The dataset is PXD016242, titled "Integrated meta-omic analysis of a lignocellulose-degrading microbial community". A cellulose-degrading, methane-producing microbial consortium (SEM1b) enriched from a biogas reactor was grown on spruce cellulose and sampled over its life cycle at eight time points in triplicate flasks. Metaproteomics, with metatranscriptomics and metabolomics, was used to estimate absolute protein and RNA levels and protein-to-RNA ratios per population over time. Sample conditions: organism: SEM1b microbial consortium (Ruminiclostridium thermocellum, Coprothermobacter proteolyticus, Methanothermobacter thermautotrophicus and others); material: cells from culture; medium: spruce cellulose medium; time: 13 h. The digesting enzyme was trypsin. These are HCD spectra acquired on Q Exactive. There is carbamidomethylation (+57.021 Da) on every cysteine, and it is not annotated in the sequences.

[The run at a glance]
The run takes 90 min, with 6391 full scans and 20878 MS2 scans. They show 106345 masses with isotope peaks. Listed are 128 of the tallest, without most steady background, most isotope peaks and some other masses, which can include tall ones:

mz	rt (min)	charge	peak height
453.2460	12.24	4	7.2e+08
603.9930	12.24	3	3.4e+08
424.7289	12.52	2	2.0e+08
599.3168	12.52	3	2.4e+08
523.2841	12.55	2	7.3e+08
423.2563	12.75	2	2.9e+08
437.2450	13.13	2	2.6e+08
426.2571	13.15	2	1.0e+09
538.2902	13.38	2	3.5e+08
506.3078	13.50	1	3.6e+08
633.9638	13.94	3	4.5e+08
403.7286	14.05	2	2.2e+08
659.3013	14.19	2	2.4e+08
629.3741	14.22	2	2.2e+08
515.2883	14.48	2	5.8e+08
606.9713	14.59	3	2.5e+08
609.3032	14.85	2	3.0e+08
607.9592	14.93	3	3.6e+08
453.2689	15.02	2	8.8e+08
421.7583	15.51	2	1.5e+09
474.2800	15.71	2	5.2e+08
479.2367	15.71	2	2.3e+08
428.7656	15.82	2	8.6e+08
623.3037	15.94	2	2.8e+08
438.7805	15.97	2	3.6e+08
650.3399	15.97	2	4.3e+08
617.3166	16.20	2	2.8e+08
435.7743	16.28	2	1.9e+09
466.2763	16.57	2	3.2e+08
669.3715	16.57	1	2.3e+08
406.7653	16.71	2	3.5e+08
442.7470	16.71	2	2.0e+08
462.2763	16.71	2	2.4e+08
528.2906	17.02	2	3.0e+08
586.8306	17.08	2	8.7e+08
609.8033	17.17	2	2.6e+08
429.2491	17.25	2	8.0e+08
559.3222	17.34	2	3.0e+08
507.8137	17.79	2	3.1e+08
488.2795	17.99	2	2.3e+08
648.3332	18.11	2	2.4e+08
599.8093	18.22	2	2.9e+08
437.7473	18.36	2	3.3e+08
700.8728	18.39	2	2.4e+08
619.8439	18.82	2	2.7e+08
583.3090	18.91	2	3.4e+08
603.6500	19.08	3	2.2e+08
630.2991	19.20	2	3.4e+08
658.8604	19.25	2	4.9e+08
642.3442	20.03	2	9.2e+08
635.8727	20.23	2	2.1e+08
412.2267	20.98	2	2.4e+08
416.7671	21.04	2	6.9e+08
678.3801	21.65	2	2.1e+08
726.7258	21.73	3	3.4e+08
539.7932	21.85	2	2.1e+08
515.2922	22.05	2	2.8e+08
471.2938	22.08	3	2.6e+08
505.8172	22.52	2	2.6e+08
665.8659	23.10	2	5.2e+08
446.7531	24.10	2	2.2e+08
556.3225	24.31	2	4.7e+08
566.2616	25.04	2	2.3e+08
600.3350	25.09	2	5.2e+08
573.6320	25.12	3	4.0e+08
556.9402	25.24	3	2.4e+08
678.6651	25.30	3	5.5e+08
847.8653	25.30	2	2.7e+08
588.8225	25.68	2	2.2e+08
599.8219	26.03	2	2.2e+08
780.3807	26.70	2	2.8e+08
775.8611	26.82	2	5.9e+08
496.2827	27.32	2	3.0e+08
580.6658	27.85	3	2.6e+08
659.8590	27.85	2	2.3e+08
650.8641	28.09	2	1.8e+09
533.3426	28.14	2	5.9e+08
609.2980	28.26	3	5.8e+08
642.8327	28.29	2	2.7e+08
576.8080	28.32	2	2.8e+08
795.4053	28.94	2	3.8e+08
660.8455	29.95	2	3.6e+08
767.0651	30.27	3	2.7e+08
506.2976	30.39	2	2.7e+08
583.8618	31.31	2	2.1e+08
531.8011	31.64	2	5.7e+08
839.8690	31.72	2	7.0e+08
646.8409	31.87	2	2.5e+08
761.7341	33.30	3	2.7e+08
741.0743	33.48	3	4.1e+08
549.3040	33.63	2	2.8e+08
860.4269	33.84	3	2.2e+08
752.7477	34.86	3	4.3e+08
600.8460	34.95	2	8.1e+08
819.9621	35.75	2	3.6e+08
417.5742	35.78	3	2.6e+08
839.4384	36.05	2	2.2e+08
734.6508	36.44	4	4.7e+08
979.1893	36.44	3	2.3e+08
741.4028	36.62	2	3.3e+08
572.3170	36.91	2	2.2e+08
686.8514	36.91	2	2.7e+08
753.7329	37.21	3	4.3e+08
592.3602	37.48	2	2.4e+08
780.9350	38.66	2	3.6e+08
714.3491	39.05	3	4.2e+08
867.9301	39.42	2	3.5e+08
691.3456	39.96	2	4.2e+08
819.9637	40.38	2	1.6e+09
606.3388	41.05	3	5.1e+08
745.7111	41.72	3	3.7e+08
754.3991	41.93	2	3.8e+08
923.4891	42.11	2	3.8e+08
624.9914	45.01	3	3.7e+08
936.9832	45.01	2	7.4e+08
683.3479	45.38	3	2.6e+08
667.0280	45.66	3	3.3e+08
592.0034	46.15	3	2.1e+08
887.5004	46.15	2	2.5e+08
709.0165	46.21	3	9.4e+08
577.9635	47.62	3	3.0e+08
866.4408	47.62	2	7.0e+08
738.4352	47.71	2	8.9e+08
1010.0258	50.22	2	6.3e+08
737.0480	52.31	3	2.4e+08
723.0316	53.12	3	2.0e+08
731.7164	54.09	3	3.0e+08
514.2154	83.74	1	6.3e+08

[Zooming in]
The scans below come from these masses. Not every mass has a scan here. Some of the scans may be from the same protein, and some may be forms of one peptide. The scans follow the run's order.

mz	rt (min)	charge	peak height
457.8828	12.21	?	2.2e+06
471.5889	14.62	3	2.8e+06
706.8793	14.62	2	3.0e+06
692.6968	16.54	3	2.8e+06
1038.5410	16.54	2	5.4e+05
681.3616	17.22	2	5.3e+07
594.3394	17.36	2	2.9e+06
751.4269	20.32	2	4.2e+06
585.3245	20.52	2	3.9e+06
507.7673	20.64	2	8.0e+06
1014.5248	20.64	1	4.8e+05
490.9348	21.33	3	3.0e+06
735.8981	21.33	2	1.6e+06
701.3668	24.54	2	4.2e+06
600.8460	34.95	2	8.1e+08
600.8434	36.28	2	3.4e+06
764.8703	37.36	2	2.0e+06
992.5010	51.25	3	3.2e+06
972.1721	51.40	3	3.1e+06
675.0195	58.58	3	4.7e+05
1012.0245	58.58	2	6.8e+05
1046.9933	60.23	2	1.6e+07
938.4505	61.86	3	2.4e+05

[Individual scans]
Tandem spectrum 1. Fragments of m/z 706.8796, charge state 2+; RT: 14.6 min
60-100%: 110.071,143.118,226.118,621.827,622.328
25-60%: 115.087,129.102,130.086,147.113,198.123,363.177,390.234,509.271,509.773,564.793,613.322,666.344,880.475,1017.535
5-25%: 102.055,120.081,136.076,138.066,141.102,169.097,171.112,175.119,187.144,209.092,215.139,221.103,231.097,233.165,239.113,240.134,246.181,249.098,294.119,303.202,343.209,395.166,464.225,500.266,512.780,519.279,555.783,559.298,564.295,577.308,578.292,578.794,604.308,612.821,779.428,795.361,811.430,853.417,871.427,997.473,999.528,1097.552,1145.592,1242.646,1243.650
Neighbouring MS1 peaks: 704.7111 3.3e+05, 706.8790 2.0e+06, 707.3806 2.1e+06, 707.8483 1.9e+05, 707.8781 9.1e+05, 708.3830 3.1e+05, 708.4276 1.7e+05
Peptide call: AVPQHTIFESGVK [0.99]
Annotation: 102.055 is immonium E, 110.071 is immonium H, 120.081 is immonium F, 129.102 is y1-H2O, 130.086 is y1-NH3, 143.118 is a2, 147.113 is y1, 171.112 is b2, 187.144 is internal TI-CO, 198.123 is internal PQ-CO, 215.139 is internal TI, 221.103 is internal HT-H2O, 226.118 is internal PQ, 239.113 is internal HT, 246.181 is y2, 303.202 is y3, 363.177 is internal PQH, 390.234 is y4, 464.225 is internal PQHT, 500.266 is y9-H2O²⁺, 509.271 is y9²⁺, 509.773 is y9²⁺ iso1, 519.279 is y5, 555.783 is b10²⁺, 564.295 is y10-H2O²⁺, 564.793 is y10-NH3²⁺, 577.308 is internal PQHTI, 612.821 is y11-H2O²⁺, 613.322 is y11-H2O²⁺ iso1, 621.827 is y11²⁺, 622.328 is y11²⁺ iso1, 666.344 is y6, 779.428 is y7, 880.475 is y8, 999.528 is y9-H2O, 1017.535 is y9, 1145.592 is y10, 1242.646 is y11, 1243.650 is y11 iso1

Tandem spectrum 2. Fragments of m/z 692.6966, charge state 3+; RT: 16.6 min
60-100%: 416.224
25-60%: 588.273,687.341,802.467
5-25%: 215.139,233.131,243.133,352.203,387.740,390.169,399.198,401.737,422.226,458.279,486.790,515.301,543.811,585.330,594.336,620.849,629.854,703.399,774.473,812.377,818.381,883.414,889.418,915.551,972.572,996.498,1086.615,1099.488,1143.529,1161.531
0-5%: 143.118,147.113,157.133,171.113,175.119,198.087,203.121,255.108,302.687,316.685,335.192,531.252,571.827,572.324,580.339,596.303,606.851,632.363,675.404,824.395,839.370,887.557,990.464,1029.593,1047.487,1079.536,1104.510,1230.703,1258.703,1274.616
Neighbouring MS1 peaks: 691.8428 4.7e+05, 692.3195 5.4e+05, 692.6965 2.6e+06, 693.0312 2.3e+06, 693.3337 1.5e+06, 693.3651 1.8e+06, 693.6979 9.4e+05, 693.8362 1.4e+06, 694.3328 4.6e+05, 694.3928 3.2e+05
Peptide call: AGHRPIAVLGGGTAMVGDPSGR [0.99]
Annotation: 143.118 is internal AV-CO, 171.113 is internal AV, 175.119 is y1, 316.685 is b6²⁺, 352.203 is b7²⁺, 399.198 is y4-NH3, 401.737 is b8²⁺, 416.224 is y4, 422.226 is b4, 458.279 is b9²⁺, 486.790 is b10²⁺, 515.301 is b11²⁺, 531.252 is y5, 543.811 is b12²⁺, 585.330 is b13-H2O²⁺, 588.273 is y6, 594.336 is b13²⁺, 620.849 is b14-H2O²⁺, 629.854 is b14²⁺, 632.363 is b6, 675.404 is a7, 687.341 is y7, 703.399 is b7, 774.473 is a8, 802.467 is b8, 818.381 is y8, 887.557 is a9, 889.418 is y9, 915.551 is b9, 972.572 is b10, 990.464 is y10, 1029.593 is b11, 1047.487 is y11, 1086.615 is b12, 1104.510 is y12, 1143.529 is y13-H2O, 1161.531 is y13, 1230.703 is a14, 1258.703 is b14, 1274.616 is y14

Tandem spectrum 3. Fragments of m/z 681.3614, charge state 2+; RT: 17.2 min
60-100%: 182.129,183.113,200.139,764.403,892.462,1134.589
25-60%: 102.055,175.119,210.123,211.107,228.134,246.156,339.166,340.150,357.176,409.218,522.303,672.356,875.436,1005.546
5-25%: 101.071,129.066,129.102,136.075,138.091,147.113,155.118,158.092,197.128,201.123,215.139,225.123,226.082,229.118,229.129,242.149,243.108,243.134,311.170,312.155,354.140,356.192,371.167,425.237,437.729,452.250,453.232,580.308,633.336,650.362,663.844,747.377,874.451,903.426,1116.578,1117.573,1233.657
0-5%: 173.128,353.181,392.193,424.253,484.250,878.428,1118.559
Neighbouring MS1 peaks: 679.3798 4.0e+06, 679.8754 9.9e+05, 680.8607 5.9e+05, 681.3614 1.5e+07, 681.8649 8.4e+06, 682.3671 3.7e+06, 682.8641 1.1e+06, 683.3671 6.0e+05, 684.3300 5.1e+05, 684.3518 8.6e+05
Peptide call: QN[+0.9840]LLYPAEREK [0.45]; another sequence or form [0.55]
Annotation: 101.071 is a1, 102.055 is immonium E, 129.102 is y1-H2O, 136.075 is immonium Y, 147.113 is y1, 226.082 is b2-H2O, 339.166 is b3-H2O, 340.150 is b3-NH3, 356.192 is y6-H2O²⁺, 357.176 is b3, 437.729 is y7-H2O²⁺, 452.250 is b4-H2O, 453.232 is b4-NH3, 633.336 is b5, 672.356 is parent-H2O²⁺, 874.451 is y7-H2O, 875.436 is y7-NH3, 892.462 is y7, 1005.546 is y8, 1233.657 is y10

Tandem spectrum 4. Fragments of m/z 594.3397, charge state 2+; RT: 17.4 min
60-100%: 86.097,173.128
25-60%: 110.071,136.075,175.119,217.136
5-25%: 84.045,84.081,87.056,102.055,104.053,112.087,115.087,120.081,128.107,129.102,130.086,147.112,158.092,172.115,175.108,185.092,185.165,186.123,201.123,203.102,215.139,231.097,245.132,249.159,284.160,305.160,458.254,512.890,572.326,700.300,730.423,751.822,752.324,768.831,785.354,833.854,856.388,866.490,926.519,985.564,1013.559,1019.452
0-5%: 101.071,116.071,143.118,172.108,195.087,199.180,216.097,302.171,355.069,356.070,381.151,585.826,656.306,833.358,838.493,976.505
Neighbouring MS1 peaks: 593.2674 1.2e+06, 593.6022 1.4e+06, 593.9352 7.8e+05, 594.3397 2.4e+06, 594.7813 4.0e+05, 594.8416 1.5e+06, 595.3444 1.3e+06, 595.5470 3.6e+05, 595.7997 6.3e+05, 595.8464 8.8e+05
Peptide call: MIGRPTPLFR [0.90]
Annotation: 86.097 is immonium L/I, 104.053 is immonium M, 112.087 is immonium R-NH3, 120.081 is immonium F, 158.092 is y1-NH3, 175.119 is y1, 217.136 is a2, 245.132 is b2, 305.160 is y2-NH3, 458.254 is b4, 585.826 is parent-NH3²⁺, 730.423 is y6, 838.493 is a8, 866.490 is b8, 926.519 is y8-NH3, 985.564 is a9, 1013.559 is b9

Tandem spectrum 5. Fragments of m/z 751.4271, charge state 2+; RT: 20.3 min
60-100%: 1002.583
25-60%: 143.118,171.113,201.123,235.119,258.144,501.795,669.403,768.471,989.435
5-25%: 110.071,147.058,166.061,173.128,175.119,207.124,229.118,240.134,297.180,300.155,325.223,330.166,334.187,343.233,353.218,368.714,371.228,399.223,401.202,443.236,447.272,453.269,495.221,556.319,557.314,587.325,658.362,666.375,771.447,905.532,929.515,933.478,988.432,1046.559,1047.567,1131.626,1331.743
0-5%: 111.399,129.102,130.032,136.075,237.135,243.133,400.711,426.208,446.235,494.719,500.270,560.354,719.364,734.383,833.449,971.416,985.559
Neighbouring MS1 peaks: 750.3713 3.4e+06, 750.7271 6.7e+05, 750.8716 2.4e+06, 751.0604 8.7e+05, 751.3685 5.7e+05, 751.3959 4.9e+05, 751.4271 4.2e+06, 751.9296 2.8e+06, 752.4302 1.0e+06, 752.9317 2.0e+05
Peptide call: TVGIEAIETAIKEK [0.50]; another sequence or form [0.50]
Annotation: 129.102 is y1-H2O, 173.128 is a2, 201.123 is b2, 240.134 is b3-H2O, 258.144 is b3, 300.155 is internal GIE, 343.233 is a4, 353.218 is b4-H2O, 371.228 is b4, 399.223 is internal VGIE, 500.270 is b5, 501.795 is y9²⁺, 557.314 is y10-H2O²⁺, 666.375 is b7-H2O, 985.559 is y9-NH3, 1002.583 is y9, 1131.626 is y10

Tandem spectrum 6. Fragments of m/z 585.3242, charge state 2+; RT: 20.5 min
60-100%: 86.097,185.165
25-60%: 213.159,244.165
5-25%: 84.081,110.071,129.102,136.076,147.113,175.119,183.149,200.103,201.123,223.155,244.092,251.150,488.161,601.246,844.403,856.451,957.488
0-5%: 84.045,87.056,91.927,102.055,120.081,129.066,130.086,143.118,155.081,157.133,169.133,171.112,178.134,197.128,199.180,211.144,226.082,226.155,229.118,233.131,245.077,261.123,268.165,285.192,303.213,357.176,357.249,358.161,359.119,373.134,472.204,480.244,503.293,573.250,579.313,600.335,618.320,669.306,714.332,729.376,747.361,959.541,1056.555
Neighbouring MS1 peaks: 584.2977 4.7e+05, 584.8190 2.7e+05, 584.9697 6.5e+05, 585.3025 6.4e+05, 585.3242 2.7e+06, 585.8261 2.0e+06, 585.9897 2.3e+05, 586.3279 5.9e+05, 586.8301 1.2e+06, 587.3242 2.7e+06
Peptide call: IVLDENEIPK [0.99]
Annotation: 84.045 is immonium E-H2O, 84.081 is immonium K-NH3, 86.097 is immonium L/I, 87.056 is immonium N, 102.055 is immonium E, 129.102 is y1-H2O, 130.086 is y1-NH3, 147.113 is y1, 183.149 is internal IP-CO, 185.165 is a2, 201.123 is internal LD-CO, 211.144 is internal IP, 213.159 is b2, 226.082 is internal EN-H2O, 226.155 is y2-H2O, 229.118 is internal LD, 244.092 is internal EN, 244.165 is y2, 245.077 is internal DE, 357.176 is internal NEI, 357.249 is y3, 358.161 is internal LDE, 359.119 is internal DEN, 373.134 is internal ENE, 472.204 is internal LDEN, 488.161 is internal DENE, 600.335 is y5, 729.376 is y6, 844.403 is y7, 957.488 is y8, 1056.555 is y9

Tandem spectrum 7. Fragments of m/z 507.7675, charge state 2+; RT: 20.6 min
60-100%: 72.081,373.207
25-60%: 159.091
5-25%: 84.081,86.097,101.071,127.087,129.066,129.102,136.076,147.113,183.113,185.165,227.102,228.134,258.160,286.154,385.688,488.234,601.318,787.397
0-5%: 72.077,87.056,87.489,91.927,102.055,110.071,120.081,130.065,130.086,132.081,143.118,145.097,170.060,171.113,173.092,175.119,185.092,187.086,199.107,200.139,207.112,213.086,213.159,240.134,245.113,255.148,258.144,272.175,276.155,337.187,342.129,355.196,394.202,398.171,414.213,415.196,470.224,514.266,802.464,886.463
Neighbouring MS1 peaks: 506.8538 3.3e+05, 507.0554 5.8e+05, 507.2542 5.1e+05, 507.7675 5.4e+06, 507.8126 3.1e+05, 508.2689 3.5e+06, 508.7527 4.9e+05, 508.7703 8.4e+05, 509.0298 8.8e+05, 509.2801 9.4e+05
Peptide call: GAVWLDPEK [0.99]
Annotation: 72.081 is immonium V, 84.081 is immonium K-NH3, 86.097 is immonium L/I, 101.071 is a2, 102.055 is immonium E, 129.066 is b2, 129.102 is y1-H2O, 130.086 is y1-NH3, 143.118 is internal AV-CO, 147.113 is y1, 159.091 is immonium W, 171.113 is internal AV, 185.092 is internal DP-CO, 199.107 is internal PE-CO, 200.139 is a3, 213.086 is internal DP, 227.102 is internal PE, 228.134 is b3, 258.144 is y2-H2O, 258.160 is internal VW-CO, 276.155 is y2, 286.154 is internal VW, 342.129 is internal DPE, 355.196 is y3-H2O, 373.207 is y3, 385.688 is y6-NH3²⁺, 394.202 is y6²⁺, 414.213 is b4, 415.196 is internal WLD, 470.224 is y4-H2O, 488.234 is y4, 514.266 is internal VWLD, 601.318 is y5, 787.397 is y6, 886.463 is y7

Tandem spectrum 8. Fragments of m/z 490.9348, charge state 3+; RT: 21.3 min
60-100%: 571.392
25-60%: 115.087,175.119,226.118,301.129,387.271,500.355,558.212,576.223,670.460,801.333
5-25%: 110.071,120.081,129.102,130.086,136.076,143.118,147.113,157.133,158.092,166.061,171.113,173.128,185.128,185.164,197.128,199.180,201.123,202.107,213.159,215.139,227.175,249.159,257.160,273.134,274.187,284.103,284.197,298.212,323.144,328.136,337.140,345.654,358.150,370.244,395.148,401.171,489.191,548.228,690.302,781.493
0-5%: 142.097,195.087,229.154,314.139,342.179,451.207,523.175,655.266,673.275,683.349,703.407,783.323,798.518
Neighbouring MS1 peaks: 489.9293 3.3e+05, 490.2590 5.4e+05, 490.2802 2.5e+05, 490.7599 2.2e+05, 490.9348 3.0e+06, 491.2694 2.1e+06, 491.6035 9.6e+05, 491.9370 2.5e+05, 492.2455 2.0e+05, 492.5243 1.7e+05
Peptide call: YHGMSPQVALLVR [0.99]
Annotation: 110.071 is immonium H, 136.076 is immonium Y, 143.118 is internal VA-CO, 157.133 is internal AL-CO, 158.092 is y1-NH3, 171.113 is internal VA, 175.119 is y1, 185.128 is internal AL, 185.164 is internal LV-CO, 195.087 is internal HG, 199.180 is internal LL-CO, 213.159 is internal LV, 226.118 is internal PQ, 227.175 is internal LL, 257.160 is y2-NH3, 273.134 is a2, 274.187 is y2, 284.197 is internal VAL, 298.212 is internal ALL, 301.129 is b2, 328.136 is b6-H2O²⁺, 337.140 is b6²⁺, 358.150 is b3, 370.244 is y3-NH3, 387.271 is y3, 401.171 is b7²⁺, 489.191 is b4, 500.355 is y4, 548.228 is a5, 558.212 is b5-H2O, 571.392 is y5, 576.223 is b5, 655.266 is b6-H2O, 670.460 is y6, 673.275 is b6, 781.493 is y7-NH3, 783.323 is b7-H2O, 798.518 is y7, 801.333 is b7

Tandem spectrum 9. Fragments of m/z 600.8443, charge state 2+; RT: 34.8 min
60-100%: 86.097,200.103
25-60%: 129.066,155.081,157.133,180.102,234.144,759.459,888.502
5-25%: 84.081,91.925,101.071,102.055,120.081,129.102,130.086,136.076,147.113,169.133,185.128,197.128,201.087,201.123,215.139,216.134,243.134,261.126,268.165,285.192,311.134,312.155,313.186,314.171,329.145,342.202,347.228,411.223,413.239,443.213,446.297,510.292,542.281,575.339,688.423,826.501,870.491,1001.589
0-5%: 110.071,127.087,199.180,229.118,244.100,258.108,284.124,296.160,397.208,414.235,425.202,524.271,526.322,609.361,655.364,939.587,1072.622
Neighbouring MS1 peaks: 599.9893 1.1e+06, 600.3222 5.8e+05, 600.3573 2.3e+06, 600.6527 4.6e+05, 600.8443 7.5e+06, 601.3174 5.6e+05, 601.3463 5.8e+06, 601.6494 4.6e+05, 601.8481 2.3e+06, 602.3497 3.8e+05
Peptide call: QIAEAIRGNTK [0.55]; QAIEAIRGNTK [0.10]; another sequence or form [0.35]
The peaks leave doubt about the order of one residue pair.
Annotation (top candidate): 84.081 is immonium K-NH3, 86.097 is immonium L/I, 101.071 is a1, 102.055 is immonium E, 129.102 is y1-H2O, 130.086 is y1-NH3, 147.113 is y1, 285.192 is a3, 296.160 is b3-NH3, 313.186 is b3, 425.202 is b4-NH3, 575.339 is y5, 688.423 is y6, 759.459 is y7, 870.491 is y8-H2O, 888.502 is y8, 1072.622 is y10

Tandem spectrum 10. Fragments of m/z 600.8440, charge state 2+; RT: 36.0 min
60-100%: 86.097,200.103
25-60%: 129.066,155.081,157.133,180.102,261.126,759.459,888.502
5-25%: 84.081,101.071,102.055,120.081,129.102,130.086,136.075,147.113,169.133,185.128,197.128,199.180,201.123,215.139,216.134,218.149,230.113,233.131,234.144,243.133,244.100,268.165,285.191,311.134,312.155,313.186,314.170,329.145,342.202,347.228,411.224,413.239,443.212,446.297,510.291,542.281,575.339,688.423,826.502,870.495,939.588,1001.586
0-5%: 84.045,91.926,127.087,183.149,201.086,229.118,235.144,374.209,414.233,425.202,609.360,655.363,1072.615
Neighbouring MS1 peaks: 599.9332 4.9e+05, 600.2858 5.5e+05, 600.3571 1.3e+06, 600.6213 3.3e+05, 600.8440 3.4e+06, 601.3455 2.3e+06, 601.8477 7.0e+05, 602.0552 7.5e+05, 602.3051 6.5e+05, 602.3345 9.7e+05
Peptide call: QIAEAIRGNTK [0.50]; QAIEAIRGNTK [0.05]; another sequence or form [0.45]
The peaks leave doubt about the order of one residue pair.
Annotation (top candidate): 84.045 is immonium E-H2O, 84.081 is immonium K-NH3, 86.097 is immonium L/I, 101.071 is a1, 102.055 is immonium E, 129.102 is y1-H2O, 130.086 is y1-NH3, 147.113 is y1, 285.191 is a3, 313.186 is b3, 425.202 is b4-NH3, 575.339 is y5, 688.423 is y6, 759.459 is y7, 870.495 is y8-H2O, 888.502 is y8, 1072.615 is y10

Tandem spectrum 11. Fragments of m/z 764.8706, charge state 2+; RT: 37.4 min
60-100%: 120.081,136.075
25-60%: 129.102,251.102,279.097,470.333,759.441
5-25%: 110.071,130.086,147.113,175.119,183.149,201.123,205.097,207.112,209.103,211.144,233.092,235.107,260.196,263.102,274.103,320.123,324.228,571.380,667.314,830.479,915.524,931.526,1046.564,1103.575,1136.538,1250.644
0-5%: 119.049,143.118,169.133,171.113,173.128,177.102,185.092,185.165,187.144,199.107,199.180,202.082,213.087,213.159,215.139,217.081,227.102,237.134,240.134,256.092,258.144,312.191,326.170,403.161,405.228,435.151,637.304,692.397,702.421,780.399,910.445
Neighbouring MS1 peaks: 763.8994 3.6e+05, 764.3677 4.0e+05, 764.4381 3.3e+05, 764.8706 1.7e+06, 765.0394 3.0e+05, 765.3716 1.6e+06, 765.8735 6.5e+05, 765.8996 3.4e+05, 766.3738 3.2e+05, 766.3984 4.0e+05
Peptide call: YDFGDTAGMTPLLK [0.99]
Annotation: 120.081 is immonium F, 129.102 is y1-H2O, 130.086 is y1-NH3, 136.075 is immonium Y, 147.113 is y1, 171.113 is internal TP-CO, 177.102 is internal FG-CO, 183.149 is internal PL-CO, 199.107 is internal TP, 205.097 is internal FG, 211.144 is internal PL, 217.081 is internal DT, 235.107 is internal DF-CO, 251.102 is a2, 256.092 is internal GDT-H2O, 260.196 is y2, 263.102 is internal DF, 274.103 is internal GDT, 279.097 is b2, 312.191 is internal TPL, 320.123 is internal DFG, 324.228 is internal PLL, 435.151 is internal DFGD, 470.333 is y4, 571.380 is y5, 702.421 is y6, 759.441 is y7, 830.479 is y8, 931.526 is y9, 1103.575 is y11, 1250.644 is y12

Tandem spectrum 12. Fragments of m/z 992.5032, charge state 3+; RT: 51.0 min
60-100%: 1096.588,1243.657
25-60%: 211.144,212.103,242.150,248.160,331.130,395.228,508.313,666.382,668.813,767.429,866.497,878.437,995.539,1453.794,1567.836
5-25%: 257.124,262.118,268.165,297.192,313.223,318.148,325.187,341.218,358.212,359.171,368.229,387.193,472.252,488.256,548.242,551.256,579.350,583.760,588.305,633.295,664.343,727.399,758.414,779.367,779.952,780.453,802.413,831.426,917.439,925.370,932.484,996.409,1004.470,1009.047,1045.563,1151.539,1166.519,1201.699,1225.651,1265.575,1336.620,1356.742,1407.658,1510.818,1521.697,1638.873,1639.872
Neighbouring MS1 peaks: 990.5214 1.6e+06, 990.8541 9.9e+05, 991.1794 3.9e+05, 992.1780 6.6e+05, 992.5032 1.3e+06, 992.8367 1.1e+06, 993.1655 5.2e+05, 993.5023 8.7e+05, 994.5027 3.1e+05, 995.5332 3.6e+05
Peptide call: unassigned

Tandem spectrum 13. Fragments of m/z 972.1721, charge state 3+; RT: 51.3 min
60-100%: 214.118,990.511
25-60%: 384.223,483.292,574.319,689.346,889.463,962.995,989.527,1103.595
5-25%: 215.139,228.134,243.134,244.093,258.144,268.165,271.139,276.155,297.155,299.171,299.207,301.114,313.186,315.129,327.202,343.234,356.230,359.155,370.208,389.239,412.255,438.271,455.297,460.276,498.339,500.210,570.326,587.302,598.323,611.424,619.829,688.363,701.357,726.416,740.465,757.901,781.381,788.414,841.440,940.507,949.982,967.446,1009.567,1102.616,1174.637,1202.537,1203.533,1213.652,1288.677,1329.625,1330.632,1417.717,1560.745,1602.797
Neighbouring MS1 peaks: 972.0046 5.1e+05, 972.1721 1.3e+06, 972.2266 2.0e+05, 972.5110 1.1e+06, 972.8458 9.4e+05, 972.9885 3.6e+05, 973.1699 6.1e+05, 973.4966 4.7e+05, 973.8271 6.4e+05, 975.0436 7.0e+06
Peptide call: unknown

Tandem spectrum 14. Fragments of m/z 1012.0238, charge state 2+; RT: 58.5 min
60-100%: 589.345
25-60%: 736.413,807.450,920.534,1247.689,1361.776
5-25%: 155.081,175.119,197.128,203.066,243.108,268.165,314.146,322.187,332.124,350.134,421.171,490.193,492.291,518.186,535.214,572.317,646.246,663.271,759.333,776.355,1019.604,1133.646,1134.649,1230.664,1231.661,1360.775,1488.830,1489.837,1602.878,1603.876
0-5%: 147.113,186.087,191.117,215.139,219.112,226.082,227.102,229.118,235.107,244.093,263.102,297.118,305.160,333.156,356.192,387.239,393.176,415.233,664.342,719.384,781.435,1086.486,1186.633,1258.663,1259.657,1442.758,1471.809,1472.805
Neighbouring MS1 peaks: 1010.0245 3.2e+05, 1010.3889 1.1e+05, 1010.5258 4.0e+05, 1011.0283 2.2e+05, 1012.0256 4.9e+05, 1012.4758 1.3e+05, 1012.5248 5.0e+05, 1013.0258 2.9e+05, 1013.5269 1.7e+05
Peptide call: SDFANQINNVLAFPGIFR [0.99]
Annotation: 155.081 is internal PG, 175.119 is y1, 186.087 is internal AN, 191.117 is internal FA-CO, 203.066 is b2, 219.112 is internal FA, 235.107 is internal DF-CO, 243.108 is internal NQ, 263.102 is internal DF, 268.165 is internal PGI, 305.160 is y2-NH3, 314.146 is internal ANQ, 322.187 is y2, 332.124 is b3-H2O, 333.156 is internal FAN, 350.134 is b3, 356.192 is internal NQI, 393.176 is a4, 415.233 is internal FPGI, 421.171 is b4, 492.291 is y4, 518.186 is b5-NH3, 535.214 is b5, 572.317 is y5-NH3, 589.345 is y5, 646.246 is b6-NH3, 663.271 is b6, 719.384 is y6-NH3, 736.413 is y6, 759.333 is b7-NH3, 776.355 is b7, 807.450 is y7, 920.534 is y8, 1019.604 is y9, 1086.486 is b10-NH3, 1133.646 is y10, 1134.649 is y10 iso1, 1230.664 is y11-NH3, 1231.661 is y11-NH3 iso1, 1247.689 is y11, 1360.775 is y12, 1361.776 is y12 iso1, 1471.809 is y13-NH3, 1472.805 is y13-NH3 iso1, 1488.830 is y13, 1489.837 is y13 iso1, 1602.878 is y14, 1603.876 is y14 iso1

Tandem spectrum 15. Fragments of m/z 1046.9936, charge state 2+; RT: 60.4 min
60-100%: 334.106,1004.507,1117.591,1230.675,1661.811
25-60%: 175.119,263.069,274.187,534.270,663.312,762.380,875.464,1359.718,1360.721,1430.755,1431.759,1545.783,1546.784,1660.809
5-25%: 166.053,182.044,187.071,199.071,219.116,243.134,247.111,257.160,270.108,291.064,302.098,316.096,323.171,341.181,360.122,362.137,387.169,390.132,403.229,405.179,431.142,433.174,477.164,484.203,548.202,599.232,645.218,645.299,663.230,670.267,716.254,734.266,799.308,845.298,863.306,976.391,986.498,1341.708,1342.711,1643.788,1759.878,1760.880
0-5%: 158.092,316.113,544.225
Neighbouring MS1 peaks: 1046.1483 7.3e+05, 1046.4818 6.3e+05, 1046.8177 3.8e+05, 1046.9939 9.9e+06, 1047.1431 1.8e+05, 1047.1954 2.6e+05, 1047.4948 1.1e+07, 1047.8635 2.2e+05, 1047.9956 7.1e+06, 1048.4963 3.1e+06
Peptide call: no reliable match

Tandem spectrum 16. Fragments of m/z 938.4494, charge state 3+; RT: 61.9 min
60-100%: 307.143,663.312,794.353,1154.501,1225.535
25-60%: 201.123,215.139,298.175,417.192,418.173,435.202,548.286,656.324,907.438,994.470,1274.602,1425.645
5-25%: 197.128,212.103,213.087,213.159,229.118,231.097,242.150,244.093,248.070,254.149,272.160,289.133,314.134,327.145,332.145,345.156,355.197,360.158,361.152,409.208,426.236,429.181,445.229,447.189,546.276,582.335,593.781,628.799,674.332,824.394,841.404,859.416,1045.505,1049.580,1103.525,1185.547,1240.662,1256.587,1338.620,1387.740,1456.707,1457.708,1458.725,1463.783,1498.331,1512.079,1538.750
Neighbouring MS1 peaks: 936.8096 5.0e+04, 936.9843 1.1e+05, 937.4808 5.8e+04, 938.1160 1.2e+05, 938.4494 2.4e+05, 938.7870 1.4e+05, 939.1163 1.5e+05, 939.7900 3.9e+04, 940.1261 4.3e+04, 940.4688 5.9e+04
Peptide call: LTTETGAGQWGTALSLACSLMDLQCK as its M+1 isotope [0.99]
Annotation: 197.128 is b2-H2O, 201.123 is internal LS, 213.087 is internal TE-H2O, 215.139 is b2, 229.118 is internal DL, 231.097 is internal TE, 242.150 is internal LQ, 248.070 is internal CS, 254.149 is internal ALS-H2O, 272.160 is internal ALS, 289.133 is y2-H2O, 298.175 is b3-H2O, 307.143 is y2, 314.134 is internal TTE-H2O, 327.145 is internal WGT-H2O, 332.145 is internal TTE, 345.156 is internal WGT, 360.158 is internal LMD, 361.152 is internal CSL, 417.192 is y3-H2O, 418.173 is y3-NH3, 435.202 is y3, 445.229 is b4, 447.189 is internal SLMD, 546.276 is b5, 548.286 is y4, 656.324 is b7-H2O, 663.312 is y5, 674.332 is b7, 794.353 is y6, 841.404 is b9-H2O, 859.416 is b9, 907.438 is y7, 994.470 is y8, 1154.501 is y9, 1185.547 is b12-H2O, 1225.535 is y10, 1256.587 is b13-H2O, 1274.602 is b13, 1338.620 is y11, 1425.645 is y12, 1456.707 is b15-H2O, 1457.708 is b15-H2O iso1

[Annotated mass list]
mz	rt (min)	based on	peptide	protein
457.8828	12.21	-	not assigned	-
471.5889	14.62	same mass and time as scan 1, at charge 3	AVPQHTIFESGVK	trpB2
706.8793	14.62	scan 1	AVPQHTIFESGVK	trpB2
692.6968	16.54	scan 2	AGHRPIAVLGGGTAMVGDPSGR	tyrS
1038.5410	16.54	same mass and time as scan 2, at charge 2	AGHRPIAVLGGGTAMVGDPSGR	tyrS
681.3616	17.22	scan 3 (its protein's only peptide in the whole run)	QN[+0.9840]LLYPAEREK (only a guess)	Stage 0 sporulation protein A homolog (A3DK80), if the peptide is right (rests on one peptide)
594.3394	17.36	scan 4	MIGRPTPLFR	trpB2
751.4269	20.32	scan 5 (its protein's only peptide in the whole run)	TVGIEAIETAIKEK (uncertain)	Pyridoxal phosphate homeostasis protein (L7VPG8), if the peptide is right (rests on one peptide)
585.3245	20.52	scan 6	IVLDENEIPK	trpB2
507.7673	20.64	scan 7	GAVWLDPEK	tyrS
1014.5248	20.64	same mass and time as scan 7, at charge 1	GAVWLDPEK	tyrS
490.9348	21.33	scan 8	YHGMSPQVALLVR	trpB2
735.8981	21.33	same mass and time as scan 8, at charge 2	YHGMSPQVALLVR	trpB2
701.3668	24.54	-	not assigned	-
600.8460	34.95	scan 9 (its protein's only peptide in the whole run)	QIAEAIRGNTK (uncertain)	cysteine desulfurase (B5Y732), if the peptide is right (rests on one peptide)
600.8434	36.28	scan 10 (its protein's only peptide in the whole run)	QIAEAIRGNTK (uncertain)	cysteine desulfurase (B5Y732), if the peptide is right (rests on one peptide)
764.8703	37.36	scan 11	YDFGDTAGMTPLLK	trpB2
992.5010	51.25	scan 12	not assigned	-
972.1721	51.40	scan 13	not assigned	-
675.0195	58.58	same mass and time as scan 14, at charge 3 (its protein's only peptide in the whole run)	SDFANQINNVLAFPGIFR	NAD-dependent malic enzyme (L7VN81) (rests on one peptide)
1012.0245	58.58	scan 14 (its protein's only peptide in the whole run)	SDFANQINNVLAFPGIFR	NAD-dependent malic enzyme (L7VN81) (rests on one peptide)
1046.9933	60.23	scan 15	not assigned	-
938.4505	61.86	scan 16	LTTETGAGQWGTALSLACSLMDLQCK as its M+1 isotope	trpB2

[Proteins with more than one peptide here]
- Scans 1, 4, 6, 8, 11 and 16: 6 peptides of Tryptophan synthase beta chain 2 (trpB2, O27520, Methanothermobacter thermautotrophicus). These scans cover residues 5-14, 73-82, 129-154, 305-318, 338-350 and 358-370 of its 429 residues.
- Scans 2 and 7: 2 peptides of Tyrosine--tRNA ligase (tyrS, L7VLL2, Thermoclostridium stercorarium). These scans cover residues 63-84 and 236-244 of its 410 residues.